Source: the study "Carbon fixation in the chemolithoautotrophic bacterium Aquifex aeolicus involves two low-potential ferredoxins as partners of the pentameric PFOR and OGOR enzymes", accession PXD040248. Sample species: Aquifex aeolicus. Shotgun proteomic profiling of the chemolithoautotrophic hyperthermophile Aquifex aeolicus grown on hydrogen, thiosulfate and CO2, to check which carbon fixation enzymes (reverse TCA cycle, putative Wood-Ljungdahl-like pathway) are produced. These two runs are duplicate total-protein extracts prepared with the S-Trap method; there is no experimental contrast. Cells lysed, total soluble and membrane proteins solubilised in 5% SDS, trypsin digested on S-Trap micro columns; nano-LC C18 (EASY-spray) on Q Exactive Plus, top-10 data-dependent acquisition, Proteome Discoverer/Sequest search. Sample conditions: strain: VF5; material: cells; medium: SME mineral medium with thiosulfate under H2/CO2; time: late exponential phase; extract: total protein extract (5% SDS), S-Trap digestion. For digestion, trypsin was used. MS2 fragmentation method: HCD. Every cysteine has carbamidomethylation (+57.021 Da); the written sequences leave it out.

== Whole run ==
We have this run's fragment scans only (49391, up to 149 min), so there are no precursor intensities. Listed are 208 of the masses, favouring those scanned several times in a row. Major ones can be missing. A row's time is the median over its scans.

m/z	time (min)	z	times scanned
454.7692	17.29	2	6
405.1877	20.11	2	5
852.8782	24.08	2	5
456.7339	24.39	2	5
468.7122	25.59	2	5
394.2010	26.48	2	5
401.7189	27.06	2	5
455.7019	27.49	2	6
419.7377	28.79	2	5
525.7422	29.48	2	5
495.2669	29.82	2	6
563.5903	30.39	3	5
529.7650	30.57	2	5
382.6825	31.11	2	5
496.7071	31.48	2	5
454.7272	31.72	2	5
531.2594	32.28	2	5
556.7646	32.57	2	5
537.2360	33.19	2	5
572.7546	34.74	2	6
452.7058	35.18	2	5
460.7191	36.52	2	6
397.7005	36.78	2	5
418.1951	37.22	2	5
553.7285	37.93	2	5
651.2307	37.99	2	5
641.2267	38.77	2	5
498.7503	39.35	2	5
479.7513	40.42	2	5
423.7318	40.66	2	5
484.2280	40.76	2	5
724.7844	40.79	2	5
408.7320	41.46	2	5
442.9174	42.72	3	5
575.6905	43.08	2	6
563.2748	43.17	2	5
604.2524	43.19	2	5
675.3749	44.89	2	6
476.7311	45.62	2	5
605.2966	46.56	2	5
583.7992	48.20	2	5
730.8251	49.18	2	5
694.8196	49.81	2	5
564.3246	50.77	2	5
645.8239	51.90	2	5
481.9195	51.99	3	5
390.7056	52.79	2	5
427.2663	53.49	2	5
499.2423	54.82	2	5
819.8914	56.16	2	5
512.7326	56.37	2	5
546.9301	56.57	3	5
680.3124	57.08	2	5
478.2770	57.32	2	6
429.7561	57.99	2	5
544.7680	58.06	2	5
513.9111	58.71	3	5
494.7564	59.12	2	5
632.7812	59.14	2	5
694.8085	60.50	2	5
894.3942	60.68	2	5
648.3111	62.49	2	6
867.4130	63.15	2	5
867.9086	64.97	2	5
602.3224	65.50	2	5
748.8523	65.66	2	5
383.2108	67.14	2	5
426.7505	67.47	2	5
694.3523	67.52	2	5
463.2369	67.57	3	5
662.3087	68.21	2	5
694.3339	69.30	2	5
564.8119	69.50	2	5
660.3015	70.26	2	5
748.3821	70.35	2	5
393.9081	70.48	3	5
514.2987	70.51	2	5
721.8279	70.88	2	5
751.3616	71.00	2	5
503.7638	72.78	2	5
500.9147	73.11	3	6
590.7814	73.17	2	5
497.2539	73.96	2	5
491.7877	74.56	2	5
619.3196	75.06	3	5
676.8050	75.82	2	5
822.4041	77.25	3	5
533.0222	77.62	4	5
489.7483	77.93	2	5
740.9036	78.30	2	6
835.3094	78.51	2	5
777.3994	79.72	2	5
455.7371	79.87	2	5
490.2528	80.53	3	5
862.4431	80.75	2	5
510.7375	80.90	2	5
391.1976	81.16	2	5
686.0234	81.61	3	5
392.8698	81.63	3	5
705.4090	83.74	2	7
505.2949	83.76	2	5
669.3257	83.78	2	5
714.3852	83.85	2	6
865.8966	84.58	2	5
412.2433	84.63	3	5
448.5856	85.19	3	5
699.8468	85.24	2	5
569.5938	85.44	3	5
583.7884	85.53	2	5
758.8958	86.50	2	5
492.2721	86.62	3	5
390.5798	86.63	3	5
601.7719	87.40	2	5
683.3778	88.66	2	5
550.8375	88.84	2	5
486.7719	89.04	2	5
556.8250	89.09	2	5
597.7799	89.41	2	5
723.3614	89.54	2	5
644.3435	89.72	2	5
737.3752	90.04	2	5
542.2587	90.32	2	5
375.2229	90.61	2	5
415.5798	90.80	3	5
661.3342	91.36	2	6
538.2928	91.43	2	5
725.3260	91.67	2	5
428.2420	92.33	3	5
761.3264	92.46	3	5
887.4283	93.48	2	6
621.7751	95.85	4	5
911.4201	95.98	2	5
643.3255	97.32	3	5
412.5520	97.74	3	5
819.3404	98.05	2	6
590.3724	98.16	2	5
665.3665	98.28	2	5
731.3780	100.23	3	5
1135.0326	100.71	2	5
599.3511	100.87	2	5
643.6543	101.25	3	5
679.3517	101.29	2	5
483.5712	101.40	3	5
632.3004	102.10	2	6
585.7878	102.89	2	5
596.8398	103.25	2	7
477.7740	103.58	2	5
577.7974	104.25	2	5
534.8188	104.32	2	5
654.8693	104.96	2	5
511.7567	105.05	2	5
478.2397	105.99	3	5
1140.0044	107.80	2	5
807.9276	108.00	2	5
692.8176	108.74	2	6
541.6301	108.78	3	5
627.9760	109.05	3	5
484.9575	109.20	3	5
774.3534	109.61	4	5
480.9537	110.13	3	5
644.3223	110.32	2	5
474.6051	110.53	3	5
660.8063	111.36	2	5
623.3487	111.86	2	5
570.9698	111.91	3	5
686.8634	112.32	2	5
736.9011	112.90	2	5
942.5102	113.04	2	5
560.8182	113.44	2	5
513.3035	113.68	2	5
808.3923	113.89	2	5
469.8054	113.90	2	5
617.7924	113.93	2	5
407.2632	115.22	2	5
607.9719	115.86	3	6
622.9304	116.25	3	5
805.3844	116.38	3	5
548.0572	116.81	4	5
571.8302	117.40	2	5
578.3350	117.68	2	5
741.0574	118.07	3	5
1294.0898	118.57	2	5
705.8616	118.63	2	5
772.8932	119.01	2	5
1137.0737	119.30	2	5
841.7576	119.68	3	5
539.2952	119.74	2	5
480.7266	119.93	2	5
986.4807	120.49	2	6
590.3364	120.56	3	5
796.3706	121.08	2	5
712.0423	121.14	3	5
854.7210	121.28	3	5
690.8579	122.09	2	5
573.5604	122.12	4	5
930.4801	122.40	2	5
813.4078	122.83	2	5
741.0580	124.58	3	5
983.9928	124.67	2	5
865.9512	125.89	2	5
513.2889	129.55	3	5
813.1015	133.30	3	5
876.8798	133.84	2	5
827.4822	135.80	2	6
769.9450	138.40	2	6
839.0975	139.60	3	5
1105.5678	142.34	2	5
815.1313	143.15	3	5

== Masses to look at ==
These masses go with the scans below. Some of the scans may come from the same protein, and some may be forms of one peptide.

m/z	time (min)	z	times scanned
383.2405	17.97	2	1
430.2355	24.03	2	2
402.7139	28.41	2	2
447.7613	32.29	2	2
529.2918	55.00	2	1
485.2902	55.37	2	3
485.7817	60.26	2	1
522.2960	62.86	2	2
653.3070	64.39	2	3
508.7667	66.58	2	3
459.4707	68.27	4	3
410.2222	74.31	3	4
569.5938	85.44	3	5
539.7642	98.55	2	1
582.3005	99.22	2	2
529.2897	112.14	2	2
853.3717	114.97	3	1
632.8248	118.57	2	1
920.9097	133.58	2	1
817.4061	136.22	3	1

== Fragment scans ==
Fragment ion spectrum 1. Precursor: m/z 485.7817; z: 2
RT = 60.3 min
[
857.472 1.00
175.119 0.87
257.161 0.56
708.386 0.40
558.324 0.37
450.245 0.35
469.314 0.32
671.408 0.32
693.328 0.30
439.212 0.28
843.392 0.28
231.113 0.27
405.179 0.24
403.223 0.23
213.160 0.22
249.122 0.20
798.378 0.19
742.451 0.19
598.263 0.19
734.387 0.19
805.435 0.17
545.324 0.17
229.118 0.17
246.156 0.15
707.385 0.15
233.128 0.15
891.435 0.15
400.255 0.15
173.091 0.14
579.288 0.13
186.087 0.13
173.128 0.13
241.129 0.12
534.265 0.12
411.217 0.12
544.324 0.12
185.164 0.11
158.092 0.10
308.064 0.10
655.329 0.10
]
Likeliest peptide: IN[Deamidated]AISAGPVK, probability 99%
Protein: Enoyl-[acyl-carrier-protein] reductase [NADH] FabI (fabI, O67505)
Fragment annotation: 857.472 y_9, 558.324 y_6, 671.408 y_7, 742.451 y_8, 229.118 b_2, 400.255 y_4

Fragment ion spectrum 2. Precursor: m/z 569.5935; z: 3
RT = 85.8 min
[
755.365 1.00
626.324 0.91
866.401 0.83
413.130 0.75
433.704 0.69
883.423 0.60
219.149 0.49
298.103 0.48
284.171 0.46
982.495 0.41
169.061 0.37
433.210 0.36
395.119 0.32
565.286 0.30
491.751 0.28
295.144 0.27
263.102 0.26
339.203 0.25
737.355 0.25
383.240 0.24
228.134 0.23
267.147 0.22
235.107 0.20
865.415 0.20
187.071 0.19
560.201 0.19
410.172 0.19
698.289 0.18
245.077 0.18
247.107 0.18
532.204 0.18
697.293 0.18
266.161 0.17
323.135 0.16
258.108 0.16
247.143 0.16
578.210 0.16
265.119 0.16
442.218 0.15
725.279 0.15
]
Likeliest peptide: EGEDFFVQEGGEVHK, probability 99%
Protein: DNA-directed RNA polymerase subunit omega (rpoZ, O66570)
Fragment annotation: 755.365 y_7, 626.324 y_6, 866.401 y_8-NH3, 413.130 b_4-H2O, 433.704 y_8-NH3++, 883.423 y_8, 219.149 internal FV-CO, 298.103 b_3-H2O, 284.171 y_2, 982.495 y_9, 169.061 b_2-H2O, 433.210 y_8-H2O++, 565.286 y_10++, 491.751 y_9++, 295.144 internal FF, 263.102 internal DF, 737.355 y_7-H2O, 383.240 y_3, 228.134 internal VQ, 267.147 y_2-NH3, 235.107 internal DF-CO, 865.415 y_8-H2O, 187.071 b_2, 560.201 b_5-H2O, 410.172 internal DFF, 245.077 internal ED, 266.161 y_2-H2O, 258.108 internal QE, 247.143 internal FV, 578.210 b_5, 442.218 y_8++, 725.279 b_6

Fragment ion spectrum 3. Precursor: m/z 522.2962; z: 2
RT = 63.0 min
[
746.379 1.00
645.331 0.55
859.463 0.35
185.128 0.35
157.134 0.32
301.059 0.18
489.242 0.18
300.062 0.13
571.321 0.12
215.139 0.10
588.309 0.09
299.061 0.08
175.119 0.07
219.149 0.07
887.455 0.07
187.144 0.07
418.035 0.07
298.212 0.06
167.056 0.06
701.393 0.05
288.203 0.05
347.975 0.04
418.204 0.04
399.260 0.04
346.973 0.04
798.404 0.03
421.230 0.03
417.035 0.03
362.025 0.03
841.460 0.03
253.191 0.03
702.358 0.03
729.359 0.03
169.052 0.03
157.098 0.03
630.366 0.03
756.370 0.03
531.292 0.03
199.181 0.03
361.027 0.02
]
Likeliest peptide: ALITGVANER, probability 99%
Protein: Enoyl-[acyl-carrier-protein] reductase [NADH] FabI (fabI, O67505)
Fragment annotation: 746.379 y_7, 645.331 y_6, 859.463 y_8, 185.128 b_2, 157.134 a_2, 489.242 y_4, 215.139 internal IT, 588.309 y_5, 175.119 y_1, 187.144 internal IT-CO, 298.212 b_3, 418.204 y_3, 399.260 b_4, 421.230 y_8-H2O++, 841.460 y_8-H2O, 729.359 y_7-NH3, 157.098 internal GV

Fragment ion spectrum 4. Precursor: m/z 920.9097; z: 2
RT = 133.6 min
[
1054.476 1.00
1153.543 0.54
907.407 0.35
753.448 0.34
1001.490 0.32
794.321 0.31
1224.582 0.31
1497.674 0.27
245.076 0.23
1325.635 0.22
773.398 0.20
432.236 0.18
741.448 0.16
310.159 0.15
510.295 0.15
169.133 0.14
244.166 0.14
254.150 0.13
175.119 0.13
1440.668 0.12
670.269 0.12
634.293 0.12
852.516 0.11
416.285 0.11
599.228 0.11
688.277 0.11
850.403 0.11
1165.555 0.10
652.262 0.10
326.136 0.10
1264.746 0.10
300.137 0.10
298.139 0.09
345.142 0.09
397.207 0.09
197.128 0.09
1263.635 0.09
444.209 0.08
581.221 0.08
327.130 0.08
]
Likeliest peptide: EDVGDTAVFLCSDWAR, probability 99%
Protein: Enoyl-[acyl-carrier-protein] reductase [NADH] FabI (fabI, O67505)
Fragment annotation: 1054.476 y_8, 1153.543 y_9, 907.407 y_7, 794.321 y_6, 1224.582 y_10, 1497.674 y_13, 245.076 b_2, 1325.635 y_11, 432.236 y_3, 175.119 y_1, 670.269 b_7-H2O, 634.293 y_5, 599.228 b_6-H2O, 688.277 b_7, 326.136 b_3-H2O, 345.142 internal GDTA

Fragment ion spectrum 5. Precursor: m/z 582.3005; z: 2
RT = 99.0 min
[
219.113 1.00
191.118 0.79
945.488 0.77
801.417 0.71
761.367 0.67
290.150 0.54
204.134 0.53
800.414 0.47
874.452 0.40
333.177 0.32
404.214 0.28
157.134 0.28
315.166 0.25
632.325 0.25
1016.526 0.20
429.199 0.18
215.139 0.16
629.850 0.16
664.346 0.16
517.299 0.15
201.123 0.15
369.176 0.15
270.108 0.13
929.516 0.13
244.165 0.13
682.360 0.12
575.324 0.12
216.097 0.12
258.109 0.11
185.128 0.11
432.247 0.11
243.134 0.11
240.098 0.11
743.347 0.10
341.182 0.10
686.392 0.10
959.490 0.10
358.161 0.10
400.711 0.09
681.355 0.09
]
Likeliest peptide: FAAIEDIAEGK, probability 99%
Protein: DNA-directed RNA polymerase subunit omega (rpoZ, O66570)
Fragment annotation: 219.113 b_2, 191.118 a_2, 945.488 y_9, 761.367 y_7, 290.150 b_3, 204.134 y_2, 874.452 y_8, 333.177 y_3, 404.214 y_4, 157.134 internal AI-CO, 315.166 y_3-H2O, 632.325 y_6, 1016.526 y_10, 429.199 internal AIED, 215.139 internal IE-CO, 517.299 y_5, 258.109 internal AEG, 185.128 internal AI, 243.134 internal IE, 240.098 internal AEG-H2O, 358.161 internal IED

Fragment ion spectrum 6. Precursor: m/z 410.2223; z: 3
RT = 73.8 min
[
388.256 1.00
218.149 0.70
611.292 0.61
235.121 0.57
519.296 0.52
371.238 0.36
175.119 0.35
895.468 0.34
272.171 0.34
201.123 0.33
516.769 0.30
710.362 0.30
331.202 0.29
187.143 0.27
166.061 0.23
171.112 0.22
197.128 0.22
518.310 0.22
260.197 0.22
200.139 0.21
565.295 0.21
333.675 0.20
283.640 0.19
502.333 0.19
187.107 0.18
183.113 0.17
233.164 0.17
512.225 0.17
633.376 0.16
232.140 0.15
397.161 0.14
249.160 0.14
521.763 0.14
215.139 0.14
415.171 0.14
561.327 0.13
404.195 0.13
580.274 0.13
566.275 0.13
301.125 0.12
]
Likeliest peptide: VPHYNVMGIAK, probability 99%
Protein: Enoyl-[acyl-carrier-protein] reductase [NADH] FabI (fabI, O67505)
Fragment annotation: 388.256 y_4, 218.149 y_2, 611.292 b_5, 235.121 internal PH, 519.296 y_5, 895.468 y_8, 201.123 y_2-NH3, 516.769 y_9++, 710.362 b_6, 171.112 internal GI, 197.128 b_2, 200.139 y_2-H2O, 565.295 y_10++, 512.225 internal PHYN, 415.171 internal HYN

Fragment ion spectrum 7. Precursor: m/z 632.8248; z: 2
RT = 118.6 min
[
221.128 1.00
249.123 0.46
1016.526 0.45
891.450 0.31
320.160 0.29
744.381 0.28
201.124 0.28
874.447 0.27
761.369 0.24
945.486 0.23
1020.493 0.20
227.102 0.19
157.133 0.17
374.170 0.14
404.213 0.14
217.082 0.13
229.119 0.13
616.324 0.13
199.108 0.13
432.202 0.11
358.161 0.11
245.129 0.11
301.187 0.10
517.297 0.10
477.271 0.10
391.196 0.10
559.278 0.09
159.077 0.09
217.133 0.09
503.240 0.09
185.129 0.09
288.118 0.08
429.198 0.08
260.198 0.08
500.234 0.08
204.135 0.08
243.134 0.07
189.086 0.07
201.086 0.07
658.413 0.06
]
Against scan 5, this peptide measures about 101.05 Da heavier. Shared peaks include scan 5's y_2, y_4, y_5, y_7, y_8, y_9 and y_10. Moved by the same mass: that scan's b_2 to 320.160 (b_3 here), b_3 to 391.196 (b_4 here).
Likeliest peptide: TFAAIEDIAEGK, probability 99%
Protein: DNA-directed RNA polymerase subunit omega (rpoZ, O66570)
Fragment annotation: 221.128 a_2, 249.123 b_2, 1016.526 y_10, 320.160 b_3, 201.124 internal DI-CO, 874.447 y_8, 761.369 y_7, 945.486 y_9, 157.133 internal AI-CO, 404.213 y_4, 229.119 internal DI, 358.161 internal IED, 517.297 y_5, 391.196 b_4, 185.129 internal AI, 429.198 internal AIED, 204.135 y_2, 243.134 internal IE, 201.086 internal AE

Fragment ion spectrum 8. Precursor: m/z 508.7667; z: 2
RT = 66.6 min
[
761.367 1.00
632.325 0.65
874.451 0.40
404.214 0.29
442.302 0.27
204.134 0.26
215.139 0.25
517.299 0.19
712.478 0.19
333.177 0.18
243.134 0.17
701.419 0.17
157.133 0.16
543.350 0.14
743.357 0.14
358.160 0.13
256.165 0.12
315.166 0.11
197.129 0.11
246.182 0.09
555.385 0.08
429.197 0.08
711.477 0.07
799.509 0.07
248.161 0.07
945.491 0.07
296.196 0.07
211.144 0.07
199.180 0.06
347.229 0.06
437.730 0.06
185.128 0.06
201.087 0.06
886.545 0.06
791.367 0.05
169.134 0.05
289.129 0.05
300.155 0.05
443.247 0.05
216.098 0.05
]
Relative to scan 5, the neutral mass is about 147.07 Da lighter. The peaks in common include that scan's y_2, y_3, y_4, y_5, y_6, y_7, y_8 and y_9.
Likeliest peptide: AAIEDIAEGK, probability 99%
Protein: DNA-directed RNA polymerase subunit omega (rpoZ, O66570)
Fragment annotation: 761.367 y_7, 632.325 y_6, 874.451 y_8, 404.214 y_4, 204.134 y_2, 215.139 internal IE-CO, 517.299 y_5, 333.177 y_3, 243.134 internal IE, 157.133 internal AI-CO, 743.357 y_7-H2O, 358.160 internal IED, 256.165 b_3, 315.166 y_3-H2O, 429.197 internal AIED, 945.491 y_9, 437.730 y_8++, 185.128 internal AI, 201.087 internal AE, 300.155 internal DIA

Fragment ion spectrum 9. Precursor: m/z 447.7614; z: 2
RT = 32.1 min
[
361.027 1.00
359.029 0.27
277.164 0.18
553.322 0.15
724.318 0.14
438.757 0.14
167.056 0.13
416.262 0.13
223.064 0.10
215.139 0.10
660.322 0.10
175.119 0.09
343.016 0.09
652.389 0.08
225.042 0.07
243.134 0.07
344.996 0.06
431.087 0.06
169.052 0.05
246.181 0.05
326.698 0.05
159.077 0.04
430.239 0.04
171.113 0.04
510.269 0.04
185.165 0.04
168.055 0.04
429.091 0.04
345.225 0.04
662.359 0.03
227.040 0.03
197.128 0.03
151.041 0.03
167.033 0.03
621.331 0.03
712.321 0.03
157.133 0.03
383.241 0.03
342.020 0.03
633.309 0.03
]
Likeliest peptide: ELVHAAVR, probability 99%
Protein: DNA-directed RNA polymerase subunit omega (rpoZ, O66570)
Fragment annotation: 277.164 y_5++, 553.322 y_5, 438.757 p-H2O++, 416.262 y_4, 215.139 a_2, 175.119 y_1, 652.389 y_6, 243.134 b_2, 326.698 y_6++, 345.225 y_3, 621.331 b_6, 383.241 y_7++

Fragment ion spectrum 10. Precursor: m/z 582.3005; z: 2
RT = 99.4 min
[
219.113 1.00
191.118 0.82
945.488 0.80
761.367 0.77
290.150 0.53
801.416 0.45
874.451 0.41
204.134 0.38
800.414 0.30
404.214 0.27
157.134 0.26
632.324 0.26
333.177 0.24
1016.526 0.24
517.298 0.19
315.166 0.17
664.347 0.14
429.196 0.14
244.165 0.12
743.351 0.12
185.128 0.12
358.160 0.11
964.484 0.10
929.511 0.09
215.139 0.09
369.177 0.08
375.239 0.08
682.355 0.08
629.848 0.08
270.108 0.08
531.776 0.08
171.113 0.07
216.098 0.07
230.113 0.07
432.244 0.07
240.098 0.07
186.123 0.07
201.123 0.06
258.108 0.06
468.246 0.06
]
The same precursor as scan 5 and at about the same time. The peaks in common include scan 5's y_3, y_4, y_5, y_6, y_7, y_8, y_9 and y_10.
Likeliest peptide: FAAIEDIAEGK, probability 99%
Protein: DNA-directed RNA polymerase subunit omega (rpoZ, O66570)
Fragment annotation: 219.113 b_2, 191.118 a_2, 945.488 y_9, 761.367 y_7, 290.150 b_3, 874.451 y_8, 204.134 y_2, 404.214 y_4, 157.134 internal AI-CO, 632.324 y_6, 333.177 y_3, 1016.526 y_10, 517.298 y_5, 315.166 y_3-H2O, 429.196 internal AIED, 743.351 y_7-H2O, 185.128 internal AI, 358.160 internal IED, 240.098 internal AEG-H2O, 186.123 y_2-H2O, 258.108 internal AEG

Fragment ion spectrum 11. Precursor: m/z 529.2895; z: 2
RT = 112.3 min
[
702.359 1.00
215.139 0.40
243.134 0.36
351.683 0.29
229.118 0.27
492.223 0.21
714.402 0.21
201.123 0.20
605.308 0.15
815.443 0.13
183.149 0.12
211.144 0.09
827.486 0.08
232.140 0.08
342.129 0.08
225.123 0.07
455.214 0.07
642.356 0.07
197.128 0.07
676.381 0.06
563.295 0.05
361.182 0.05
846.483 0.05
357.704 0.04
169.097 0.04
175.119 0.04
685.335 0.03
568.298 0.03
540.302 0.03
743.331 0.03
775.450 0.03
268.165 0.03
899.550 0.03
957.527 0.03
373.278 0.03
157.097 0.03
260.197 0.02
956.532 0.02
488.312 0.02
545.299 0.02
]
Likeliest peptide: ELLPLMEGR, probability 99%
Protein: Enoyl-[acyl-carrier-protein] reductase [NADH] FabI (fabI, O67505)
Fragment annotation: 702.359 y_6, 215.139 a_2, 243.134 b_2, 351.683 y_6++, 492.223 y_4, 605.308 y_5, 815.443 y_7, 183.149 internal LP-CO, 211.144 internal LP, 232.140 y_2, 225.123 b_2-H2O, 361.182 y_3, 175.119 y_1, 685.335 y_6-NH3
Further peaks fit a co-eluting peptide: VELPEDILK (2+), giving 229.118 b_2, 260.197 y_2, 373.278 y_3, 568.298 b_5, 714.402 y_6, 827.486 y_7, 956.532 y_8

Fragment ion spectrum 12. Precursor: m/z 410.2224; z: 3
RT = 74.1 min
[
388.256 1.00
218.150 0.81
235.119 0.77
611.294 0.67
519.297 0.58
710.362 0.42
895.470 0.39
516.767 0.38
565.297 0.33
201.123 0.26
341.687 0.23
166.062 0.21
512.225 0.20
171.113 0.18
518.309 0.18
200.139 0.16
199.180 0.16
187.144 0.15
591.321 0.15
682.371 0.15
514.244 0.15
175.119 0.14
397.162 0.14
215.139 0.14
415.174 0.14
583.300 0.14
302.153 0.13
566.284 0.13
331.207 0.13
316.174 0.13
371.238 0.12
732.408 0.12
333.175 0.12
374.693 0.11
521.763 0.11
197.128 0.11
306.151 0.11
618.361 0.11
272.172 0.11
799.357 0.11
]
Same precursor as scan 6 and at about the same time. Recurring here: that scan's b_5, b_6, y_2, y_4, y_5, y_8, y_9++ and y_10++.
Likeliest peptide: VPHYNVMGIAK, probability 99%
Protein: Enoyl-[acyl-carrier-protein] reductase [NADH] FabI (fabI, O67505)
Fragment annotation: 388.256 y_4, 218.150 y_2, 235.119 internal PH, 611.294 b_5, 519.297 y_5, 710.362 b_6, 895.470 y_8, 516.767 y_9++, 565.297 y_10++, 201.123 y_2-NH3, 512.225 internal PHYN, 171.113 internal GI, 200.139 y_2-H2O, 682.371 a_6, 514.244 internal HYNV, 415.174 internal HYN, 583.300 a_5, 302.153 internal MGI, 316.174 b_3-H2O, 732.408 y_7, 197.128 b_2, 306.151 b_5++, 618.361 y_6

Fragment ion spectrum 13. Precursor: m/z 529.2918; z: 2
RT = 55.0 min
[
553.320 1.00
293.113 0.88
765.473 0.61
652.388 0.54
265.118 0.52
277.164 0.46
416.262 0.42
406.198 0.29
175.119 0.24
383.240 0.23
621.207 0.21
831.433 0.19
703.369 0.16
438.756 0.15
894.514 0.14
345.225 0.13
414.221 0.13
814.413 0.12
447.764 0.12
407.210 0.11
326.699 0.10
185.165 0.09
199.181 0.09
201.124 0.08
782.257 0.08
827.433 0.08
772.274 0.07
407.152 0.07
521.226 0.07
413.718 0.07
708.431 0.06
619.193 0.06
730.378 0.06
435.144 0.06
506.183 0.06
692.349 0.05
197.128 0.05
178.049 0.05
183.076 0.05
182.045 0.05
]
Against scan 9, this peptide measures about 163.06 Da heavier. The peaks in common include scan 9's y_1, y_3, y_4, y_5, y_5++, y_6, y_6++ and y_7++. Moved by the same mass: that scan's b_2 to 406.198 (b_3 here).
Likeliest peptide: YELVHAAVR, probability 99%
Protein: DNA-directed RNA polymerase subunit omega (rpoZ, O66570)
Fragment annotation: 553.320 y_5, 293.113 b_2, 765.473 y_7, 652.388 y_6, 265.118 a_2, 277.164 y_5++, 416.262 y_4, 406.198 b_3, 175.119 y_1, 383.240 y_7++, 438.756 y_8-H2O++, 894.514 y_8, 345.225 y_3, 447.764 y_8++, 326.699 y_6++

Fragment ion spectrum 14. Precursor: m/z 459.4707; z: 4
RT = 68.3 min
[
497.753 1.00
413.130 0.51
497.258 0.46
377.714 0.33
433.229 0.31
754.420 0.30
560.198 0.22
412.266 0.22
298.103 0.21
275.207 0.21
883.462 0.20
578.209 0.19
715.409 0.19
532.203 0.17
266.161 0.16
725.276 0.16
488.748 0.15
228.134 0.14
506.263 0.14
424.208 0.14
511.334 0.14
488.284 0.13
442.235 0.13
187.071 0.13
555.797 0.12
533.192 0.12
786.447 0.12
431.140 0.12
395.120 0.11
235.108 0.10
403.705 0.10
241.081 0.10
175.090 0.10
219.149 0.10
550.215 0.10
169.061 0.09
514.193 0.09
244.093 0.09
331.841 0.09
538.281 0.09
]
Relative to scan 2, the neutral mass is about 128.10 Da heavier. Recurring here: scan 2's b_2, b_5 and b_6. Moved by the same mass, divided by the ion's charge: scan 2's y_2 to 412.266 (y_3 here), y_3 to 511.334 (y_4 here), y_6 to 754.420 (y_7 here), y_7 to 883.462 (y_8 here), y_8++ to 506.263 (y_9++ here).
Likeliest peptide: EGEDFFVQEGGEVHKK, probability 99%
Protein: DNA-directed RNA polymerase subunit omega (rpoZ, O66570)
Fragment annotation: 497.753 y_9-NH3++, 413.130 b_4-H2O, 497.258 y_9-H2O++, 377.714 y_7++, 433.229 y_8-H2O++, 754.420 y_7, 560.198 b_5-H2O, 412.266 y_3, 298.103 b_3-H2O, 275.207 y_2, 883.462 y_8, 578.209 b_5, 266.161 internal HK, 725.276 b_6, 228.134 internal VQ, 506.263 y_9++, 511.334 y_4, 442.235 y_8++, 187.071 b_2, 555.797 y_10++, 431.140 b_4, 550.215 a_5, 169.061 b_2-H2O, 244.093 internal EGG

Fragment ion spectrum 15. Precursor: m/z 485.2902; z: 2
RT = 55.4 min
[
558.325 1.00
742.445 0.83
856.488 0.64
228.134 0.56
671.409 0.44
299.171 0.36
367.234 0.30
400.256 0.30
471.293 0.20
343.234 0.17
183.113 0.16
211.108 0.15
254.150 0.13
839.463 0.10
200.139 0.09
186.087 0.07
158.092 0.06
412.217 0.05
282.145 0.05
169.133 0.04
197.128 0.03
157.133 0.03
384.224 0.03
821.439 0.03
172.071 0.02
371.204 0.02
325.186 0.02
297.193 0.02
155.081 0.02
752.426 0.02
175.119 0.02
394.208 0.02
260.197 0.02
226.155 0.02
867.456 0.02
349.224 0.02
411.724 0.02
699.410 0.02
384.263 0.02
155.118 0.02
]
Relative to scan 1, the neutral mass is about 0.98 Da lighter. The peaks in common include scan 1's y_4, y_6, y_7 and y_8. Moved by the same mass: that scan's b_2 to 228.134, y_9 to 856.488.
Likeliest peptide: INAISAGPVK, probability 99%
Protein: Enoyl-[acyl-carrier-protein] reductase [NADH] FabI (fabI, O67505)
Fragment annotation: 558.325 y_6, 742.445 y_8, 856.488 y_9, 228.134 b_2, 671.409 y_7, 299.171 b_3, 400.256 y_4, 471.293 y_5, 343.234 y_3, 211.108 b_2-NH3, 254.150 internal GPV, 839.463 y_9-NH3, 200.139 a_2, 186.087 internal NA, 158.092 internal NA-CO, 282.145 b_3-NH3, 169.133 internal PV-CO, 197.128 internal PV, 325.186 internal AGPV, 155.081 internal GP

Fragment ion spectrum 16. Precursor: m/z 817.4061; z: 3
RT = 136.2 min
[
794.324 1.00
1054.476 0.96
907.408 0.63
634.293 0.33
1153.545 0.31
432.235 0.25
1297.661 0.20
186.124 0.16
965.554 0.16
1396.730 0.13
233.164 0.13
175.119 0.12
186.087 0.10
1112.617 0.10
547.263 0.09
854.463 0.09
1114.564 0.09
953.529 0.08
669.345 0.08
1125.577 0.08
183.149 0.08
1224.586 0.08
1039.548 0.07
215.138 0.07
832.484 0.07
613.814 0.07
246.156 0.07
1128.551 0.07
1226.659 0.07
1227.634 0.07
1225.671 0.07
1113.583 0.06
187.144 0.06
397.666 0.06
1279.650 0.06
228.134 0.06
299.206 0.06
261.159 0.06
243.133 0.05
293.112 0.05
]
Compared with scan 4, this peptide measures about 609.39 Da heavier. Shared peaks include scan 4's y_1, y_3, y_5, y_6, y_7, y_8, y_9 and y_10. Moved by the same mass: that scan's b_2 to 854.463 (b_8 here), b_7 to 1297.661 (b_13 here).
Likeliest peptide: GKPITIEDVGDTAVFLCSDWAR, probability 99%
Protein: Enoyl-[acyl-carrier-protein] reductase [NADH] FabI (fabI, O67505)
Fragment annotation: 794.324 y_6, 1054.476 y_8, 907.408 y_7, 634.293 y_5, 1153.545 y_9, 432.235 y_3, 1297.661 b_13, 186.124 b_2, 1396.730 b_14, 233.164 internal FL-CO, 175.119 y_1, 547.263 y_4, 854.463 b_8, 953.529 b_9, 669.345 internal PITIED, 1125.577 b_11, 1224.586 y_10, 215.138 internal IT, 613.814 b_12++, 246.156 y_2, 187.144 internal IT-CO, 397.666 y_6++, 1279.650 b_13-H2O, 261.159 internal FL, 243.133 internal IE

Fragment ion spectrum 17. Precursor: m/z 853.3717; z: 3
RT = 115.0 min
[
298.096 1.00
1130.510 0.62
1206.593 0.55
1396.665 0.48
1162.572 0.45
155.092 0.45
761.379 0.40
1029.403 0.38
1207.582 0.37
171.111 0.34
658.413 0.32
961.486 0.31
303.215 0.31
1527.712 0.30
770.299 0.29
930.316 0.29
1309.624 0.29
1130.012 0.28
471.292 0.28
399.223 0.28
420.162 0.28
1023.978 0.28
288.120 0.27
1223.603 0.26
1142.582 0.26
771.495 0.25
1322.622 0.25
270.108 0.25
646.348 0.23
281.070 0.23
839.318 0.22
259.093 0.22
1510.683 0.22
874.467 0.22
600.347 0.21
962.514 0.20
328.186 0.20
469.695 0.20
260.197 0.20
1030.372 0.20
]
Likeliest peptide: HCPDPYCVMSFSNSIDEVDRK picked at isotope +2, probability 99%
Protein: Archaemetzincin (aq_459, O66764)
Fragment annotation: 298.096 b_2, 1130.510 y_19++ isotope, 1396.665 y_12, 1162.572 y_10, 761.379 y_6, 1029.403 b_8, 961.486 y_8, 303.215 y_2, 1527.712 y_13, 770.299 b_6, 930.316 b_7, 1309.624 y_11, 1130.012 y_19++, 1023.978 y_17++, 646.348 y_5, 1510.683 y_13-NH3, 874.467 y_7

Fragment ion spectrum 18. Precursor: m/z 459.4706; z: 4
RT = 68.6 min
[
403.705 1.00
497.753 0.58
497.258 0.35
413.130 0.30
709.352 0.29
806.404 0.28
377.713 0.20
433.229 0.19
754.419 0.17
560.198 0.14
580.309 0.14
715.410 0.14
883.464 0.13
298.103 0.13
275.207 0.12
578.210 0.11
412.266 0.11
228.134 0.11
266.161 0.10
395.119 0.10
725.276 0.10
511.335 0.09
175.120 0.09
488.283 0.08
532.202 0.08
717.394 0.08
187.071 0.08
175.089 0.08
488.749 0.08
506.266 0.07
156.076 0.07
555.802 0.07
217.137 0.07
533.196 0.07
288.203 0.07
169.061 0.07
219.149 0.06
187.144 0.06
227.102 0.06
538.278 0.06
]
Same precursor as scan 14 and at about the same time. Recurring here: that scan's y_2, y_3, y_4, y_7, y_7++, y_8, y_9++ and y_10++.
Likeliest peptide: EGEDFFVQEGGEVHKK, probability 99%
Protein: DNA-directed RNA polymerase subunit omega (rpoZ, O66570)
Fragment annotation: 497.753 y_9-NH3++, 497.258 y_9-H2O++, 413.130 b_4-H2O, 377.713 y_7++, 433.229 y_8-H2O++, 754.419 y_7, 560.198 b_5-H2O, 883.464 y_8, 298.103 b_3-H2O, 275.207 y_2, 578.210 b_5, 412.266 y_3, 228.134 internal VQ, 266.161 internal HK, 725.276 b_6, 511.335 y_4, 187.071 b_2, 506.266 y_9++, 555.802 y_10++, 169.061 b_2-H2O

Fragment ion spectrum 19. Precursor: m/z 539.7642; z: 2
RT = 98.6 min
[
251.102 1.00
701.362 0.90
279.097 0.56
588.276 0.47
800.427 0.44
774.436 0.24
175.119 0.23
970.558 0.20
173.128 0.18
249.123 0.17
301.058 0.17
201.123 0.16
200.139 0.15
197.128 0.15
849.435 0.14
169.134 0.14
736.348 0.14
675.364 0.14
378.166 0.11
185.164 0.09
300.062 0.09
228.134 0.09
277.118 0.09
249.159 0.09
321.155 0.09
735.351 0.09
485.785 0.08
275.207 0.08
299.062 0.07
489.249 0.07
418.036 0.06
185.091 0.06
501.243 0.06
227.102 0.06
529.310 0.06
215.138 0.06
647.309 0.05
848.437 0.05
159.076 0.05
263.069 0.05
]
Likeliest peptide: DYVLSYYR, probability 99%
Protein: Archaemetzincin (aq_459, O66764)
Fragment annotation: 251.102 a_2, 701.362 y_5, 279.097 b_2, 588.276 y_4, 800.427 y_6, 175.119 y_1, 173.128 internal LS-CO, 201.123 internal LS, 378.166 b_3, 321.155 y_2-NH3, 501.243 y_3

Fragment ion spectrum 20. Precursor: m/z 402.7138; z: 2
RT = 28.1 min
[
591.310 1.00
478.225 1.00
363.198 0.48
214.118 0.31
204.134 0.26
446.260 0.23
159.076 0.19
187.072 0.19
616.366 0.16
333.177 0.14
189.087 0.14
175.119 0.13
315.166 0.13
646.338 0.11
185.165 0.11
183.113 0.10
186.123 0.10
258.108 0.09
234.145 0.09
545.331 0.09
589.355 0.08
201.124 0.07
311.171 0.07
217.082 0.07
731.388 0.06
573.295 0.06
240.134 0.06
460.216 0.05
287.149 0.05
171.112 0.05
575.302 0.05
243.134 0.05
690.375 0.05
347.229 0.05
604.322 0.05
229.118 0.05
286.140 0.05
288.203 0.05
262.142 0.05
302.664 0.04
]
Likeliest peptide: GGVIDTSR, probability 99%
Protein: Enoyl-[acyl-carrier-protein] reductase [NADH] FabI (fabI, O67505)
Fragment annotation: 591.310 y_5, 478.225 y_4, 363.198 y_3, 214.118 b_3, 189.087 internal TS, 175.119 y_1, 186.123 a_3, 201.124 internal ID-CO, 217.082 internal DT, 573.295 y_5-H2O, 460.216 y_4-H2O, 690.375 y_6, 229.118 internal ID

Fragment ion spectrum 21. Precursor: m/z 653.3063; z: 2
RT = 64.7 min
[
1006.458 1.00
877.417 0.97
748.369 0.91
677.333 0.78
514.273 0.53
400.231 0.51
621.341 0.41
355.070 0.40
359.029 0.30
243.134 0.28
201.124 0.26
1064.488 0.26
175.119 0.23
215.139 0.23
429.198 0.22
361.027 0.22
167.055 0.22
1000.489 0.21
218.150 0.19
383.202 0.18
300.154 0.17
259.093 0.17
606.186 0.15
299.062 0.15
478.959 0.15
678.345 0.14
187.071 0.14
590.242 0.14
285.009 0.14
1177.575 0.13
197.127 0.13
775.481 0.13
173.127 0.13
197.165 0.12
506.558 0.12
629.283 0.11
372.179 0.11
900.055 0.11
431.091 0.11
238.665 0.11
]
Likeliest peptide: ADIEEAYNPQR, probability 99%
Protein: Archaemetzincin (aq_459, O66764)
Fragment annotation: 1006.458 y_8, 877.417 y_7, 748.369 y_6, 677.333 y_5, 514.273 y_4, 400.231 y_3, 243.134 internal IE, 175.119 y_1, 215.139 internal IE-CO, 429.198 b_4, 383.202 y_3-NH3, 300.154 b_3, 259.093 internal EE, 187.071 b_2, 629.283 b_6, 372.179 internal IEE

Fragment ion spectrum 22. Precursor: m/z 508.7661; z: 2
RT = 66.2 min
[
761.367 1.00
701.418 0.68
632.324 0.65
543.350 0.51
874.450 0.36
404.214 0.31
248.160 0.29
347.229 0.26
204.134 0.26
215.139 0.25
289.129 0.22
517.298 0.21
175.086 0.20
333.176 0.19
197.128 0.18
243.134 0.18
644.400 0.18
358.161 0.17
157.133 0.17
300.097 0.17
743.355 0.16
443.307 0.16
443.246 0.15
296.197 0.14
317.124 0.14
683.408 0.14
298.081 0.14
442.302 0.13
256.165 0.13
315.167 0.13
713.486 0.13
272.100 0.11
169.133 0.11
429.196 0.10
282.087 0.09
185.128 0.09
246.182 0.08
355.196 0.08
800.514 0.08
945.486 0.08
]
The same precursor as scan 8 and at about the same time. The peaks in common include that scan's y_2, y_3, y_4, y_5, y_6, y_7, y_8 and y_9.
Likeliest peptide: AAIEDIAEGK, probability 99%
Protein: DNA-directed RNA polymerase subunit omega (rpoZ, O66570)
Fragment annotation: 761.367 y_7, 632.324 y_6, 874.450 y_8, 404.214 y_4, 204.134 y_2, 517.298 y_5, 333.176 y_3, 358.161 internal IED, 743.355 y_7-H2O, 256.165 b_3, 315.167 y_3-H2O, 429.196 internal AIED, 945.486 y_9

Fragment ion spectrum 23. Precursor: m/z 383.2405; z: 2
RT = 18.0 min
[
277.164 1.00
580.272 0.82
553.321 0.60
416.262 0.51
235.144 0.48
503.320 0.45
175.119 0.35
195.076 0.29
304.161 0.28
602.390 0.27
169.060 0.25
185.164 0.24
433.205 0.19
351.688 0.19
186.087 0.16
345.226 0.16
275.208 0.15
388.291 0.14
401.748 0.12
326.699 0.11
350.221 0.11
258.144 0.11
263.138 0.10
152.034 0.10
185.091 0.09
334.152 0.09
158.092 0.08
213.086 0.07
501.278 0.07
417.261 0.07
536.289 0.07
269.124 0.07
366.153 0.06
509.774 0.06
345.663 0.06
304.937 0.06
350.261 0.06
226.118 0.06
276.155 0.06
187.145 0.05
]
Relative to scan 9, this peptide measures about 129.04 Da lighter. Shared peaks include that scan's y_1, y_3, y_4, y_5, y_5++ and y_6++.
Likeliest peptide: LVHAAVR, probability 99%
Protein: DNA-directed RNA polymerase subunit omega (rpoZ, O66570)
Fragment annotation: 277.164 y_5++, 553.321 y_5, 416.262 y_4, 175.119 y_1, 185.164 a_2, 345.226 y_3, 326.699 y_6++, 350.221 b_3, 158.092 y_1-NH3

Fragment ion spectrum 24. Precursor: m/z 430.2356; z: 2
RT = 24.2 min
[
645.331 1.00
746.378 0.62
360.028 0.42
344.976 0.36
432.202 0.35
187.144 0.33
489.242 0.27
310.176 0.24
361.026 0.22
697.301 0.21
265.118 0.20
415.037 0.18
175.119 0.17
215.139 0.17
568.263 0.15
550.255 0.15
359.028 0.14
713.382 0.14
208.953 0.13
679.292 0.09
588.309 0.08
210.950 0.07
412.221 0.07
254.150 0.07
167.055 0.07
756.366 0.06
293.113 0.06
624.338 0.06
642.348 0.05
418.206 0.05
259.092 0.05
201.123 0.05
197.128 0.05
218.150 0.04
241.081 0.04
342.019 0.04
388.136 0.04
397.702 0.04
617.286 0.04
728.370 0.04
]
Compared with scan 3, this peptide measures about 184.12 Da lighter. Shared peaks include that scan's y_1, y_3, y_4, y_5, y_6 and y_7. Moved by the same mass: that scan's b_4 to 215.139 (b_2 here).
Likeliest peptide: ITGVANER, probability 99%
Protein: Enoyl-[acyl-carrier-protein] reductase [NADH] FabI (fabI, O67505)
Fragment annotation: 645.331 y_6, 746.378 y_7, 187.144 a_2, 489.242 y_4, 175.119 y_1, 215.139 b_2, 588.309 y_5, 254.150 b_3-H2O, 418.206 y_3, 197.128 b_2-H2O, 728.370 y_7-H2O

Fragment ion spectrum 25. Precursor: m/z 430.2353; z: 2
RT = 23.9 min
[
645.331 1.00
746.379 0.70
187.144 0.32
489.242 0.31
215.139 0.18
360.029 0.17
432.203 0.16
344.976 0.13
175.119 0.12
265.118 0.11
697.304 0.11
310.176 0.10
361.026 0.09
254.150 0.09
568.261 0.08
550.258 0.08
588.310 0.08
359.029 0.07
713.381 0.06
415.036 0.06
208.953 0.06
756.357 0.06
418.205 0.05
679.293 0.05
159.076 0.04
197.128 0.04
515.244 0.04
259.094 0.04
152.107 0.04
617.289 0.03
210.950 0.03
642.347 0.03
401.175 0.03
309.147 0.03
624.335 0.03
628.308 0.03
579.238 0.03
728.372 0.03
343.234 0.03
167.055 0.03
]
The same precursor as scan 24 and at about the same time. The peaks in common include scan 24's b_2, y_1, y_3, y_4, y_5, y_6 and y_7.
Likeliest peptide: ITGVANER, probability 99%
Protein: Enoyl-[acyl-carrier-protein] reductase [NADH] FabI (fabI, O67505)
Fragment annotation: 645.331 y_6, 746.379 y_7, 187.144 a_2, 489.242 y_4, 215.139 b_2, 175.119 y_1, 254.150 b_3-H2O, 588.310 y_5, 418.205 y_3, 159.076 internal TG, 197.128 b_2-H2O, 401.175 y_3-NH3, 628.308 y_6-NH3, 728.372 y_7-H2O

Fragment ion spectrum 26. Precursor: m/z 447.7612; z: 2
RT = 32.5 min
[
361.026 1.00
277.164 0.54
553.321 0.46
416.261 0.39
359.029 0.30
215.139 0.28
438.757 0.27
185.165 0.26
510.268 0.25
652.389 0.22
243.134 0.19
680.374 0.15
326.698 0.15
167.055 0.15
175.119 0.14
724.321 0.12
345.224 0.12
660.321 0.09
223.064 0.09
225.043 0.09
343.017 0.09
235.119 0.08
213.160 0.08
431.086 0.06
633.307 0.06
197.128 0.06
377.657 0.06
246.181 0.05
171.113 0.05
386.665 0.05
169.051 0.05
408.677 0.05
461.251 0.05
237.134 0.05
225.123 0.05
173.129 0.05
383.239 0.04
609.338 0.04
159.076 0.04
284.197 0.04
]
The same precursor as scan 9 and at about the same time. Shared peaks include scan 9's y_1, y_3, y_4, y_5, y_5++, y_6, y_6++ and y_7++.
Likeliest peptide: ELVHAAVR, probability 99%
Protein: DNA-directed RNA polymerase subunit omega (rpoZ, O66570)
Fragment annotation: 277.164 y_5++, 553.321 y_5, 416.261 y_4, 215.139 a_2, 438.757 p-H2O++, 185.165 internal LV-CO, 652.389 y_6, 243.134 b_2, 326.698 y_6++, 175.119 y_1, 345.224 y_3, 213.160 internal LV, 171.113 internal AV, 461.251 b_4-H2O, 237.134 internal VH, 225.123 b_2-H2O, 383.239 y_7++

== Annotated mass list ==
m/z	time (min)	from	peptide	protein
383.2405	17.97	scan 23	LVHAAVR	rpoZ
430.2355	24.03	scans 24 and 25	ITGVANER	fabI
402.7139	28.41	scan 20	GGVIDTSR	fabI
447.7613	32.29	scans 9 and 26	ELVHAAVR	rpoZ
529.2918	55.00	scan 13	YELVHAAVR	rpoZ
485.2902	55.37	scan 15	INAISAGPVK	fabI
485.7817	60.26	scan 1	IN[Deamidated]AISAGPVK	fabI
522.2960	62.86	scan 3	ALITGVANER	fabI
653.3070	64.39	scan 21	ADIEEAYNPQR	Archaemetzincin (O66764)
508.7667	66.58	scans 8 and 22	AAIEDIAEGK	rpoZ
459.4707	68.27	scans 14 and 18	EGEDFFVQEGGEVHKK	rpoZ
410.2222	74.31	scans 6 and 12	VPHYNVMGIAK	fabI
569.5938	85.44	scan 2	EGEDFFVQEGGEVHK	rpoZ
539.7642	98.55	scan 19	DYVLSYYR	Archaemetzincin (O66764)
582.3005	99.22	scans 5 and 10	FAAIEDIAEGK	rpoZ
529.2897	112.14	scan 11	ELLPLMEGR	fabI
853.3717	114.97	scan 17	HCPDPYCVMSFSNSIDEVDRK picked at isotope +2	Archaemetzincin (O66764)
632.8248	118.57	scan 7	TFAAIEDIAEGK	rpoZ
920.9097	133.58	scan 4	EDVGDTAVFLCSDWAR	fabI
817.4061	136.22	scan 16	GKPITIEDVGDTAVFLCSDWAR	fabI

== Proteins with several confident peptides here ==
- Scans 1, 3, 4, 6, 11, 12, 15, 16, 20, 24 and 25: 8 peptides of Enoyl-[acyl-carrier-protein] reductase [NADH] FabI (fabI, O67505). These scans cover residues 9-18, 102-109, 129-137, 153-163, 184-193 and 217-238 of its 270 residues.
- Scans 2, 5, 7, 8, 9, 10, 13, 14, 18, 22, 23 and 26: 8 peptides of DNA-directed RNA polymerase subunit omega (rpoZ, O66570). These scans cover residues 18-26 and 34-61 of its 76 residues.
- Scans 17, 19 and 21: 3 peptides of Archaemetzincin (aq_459, O66764). These scans cover residues 39-49, 134-154 and 167-174 of its 174 residues.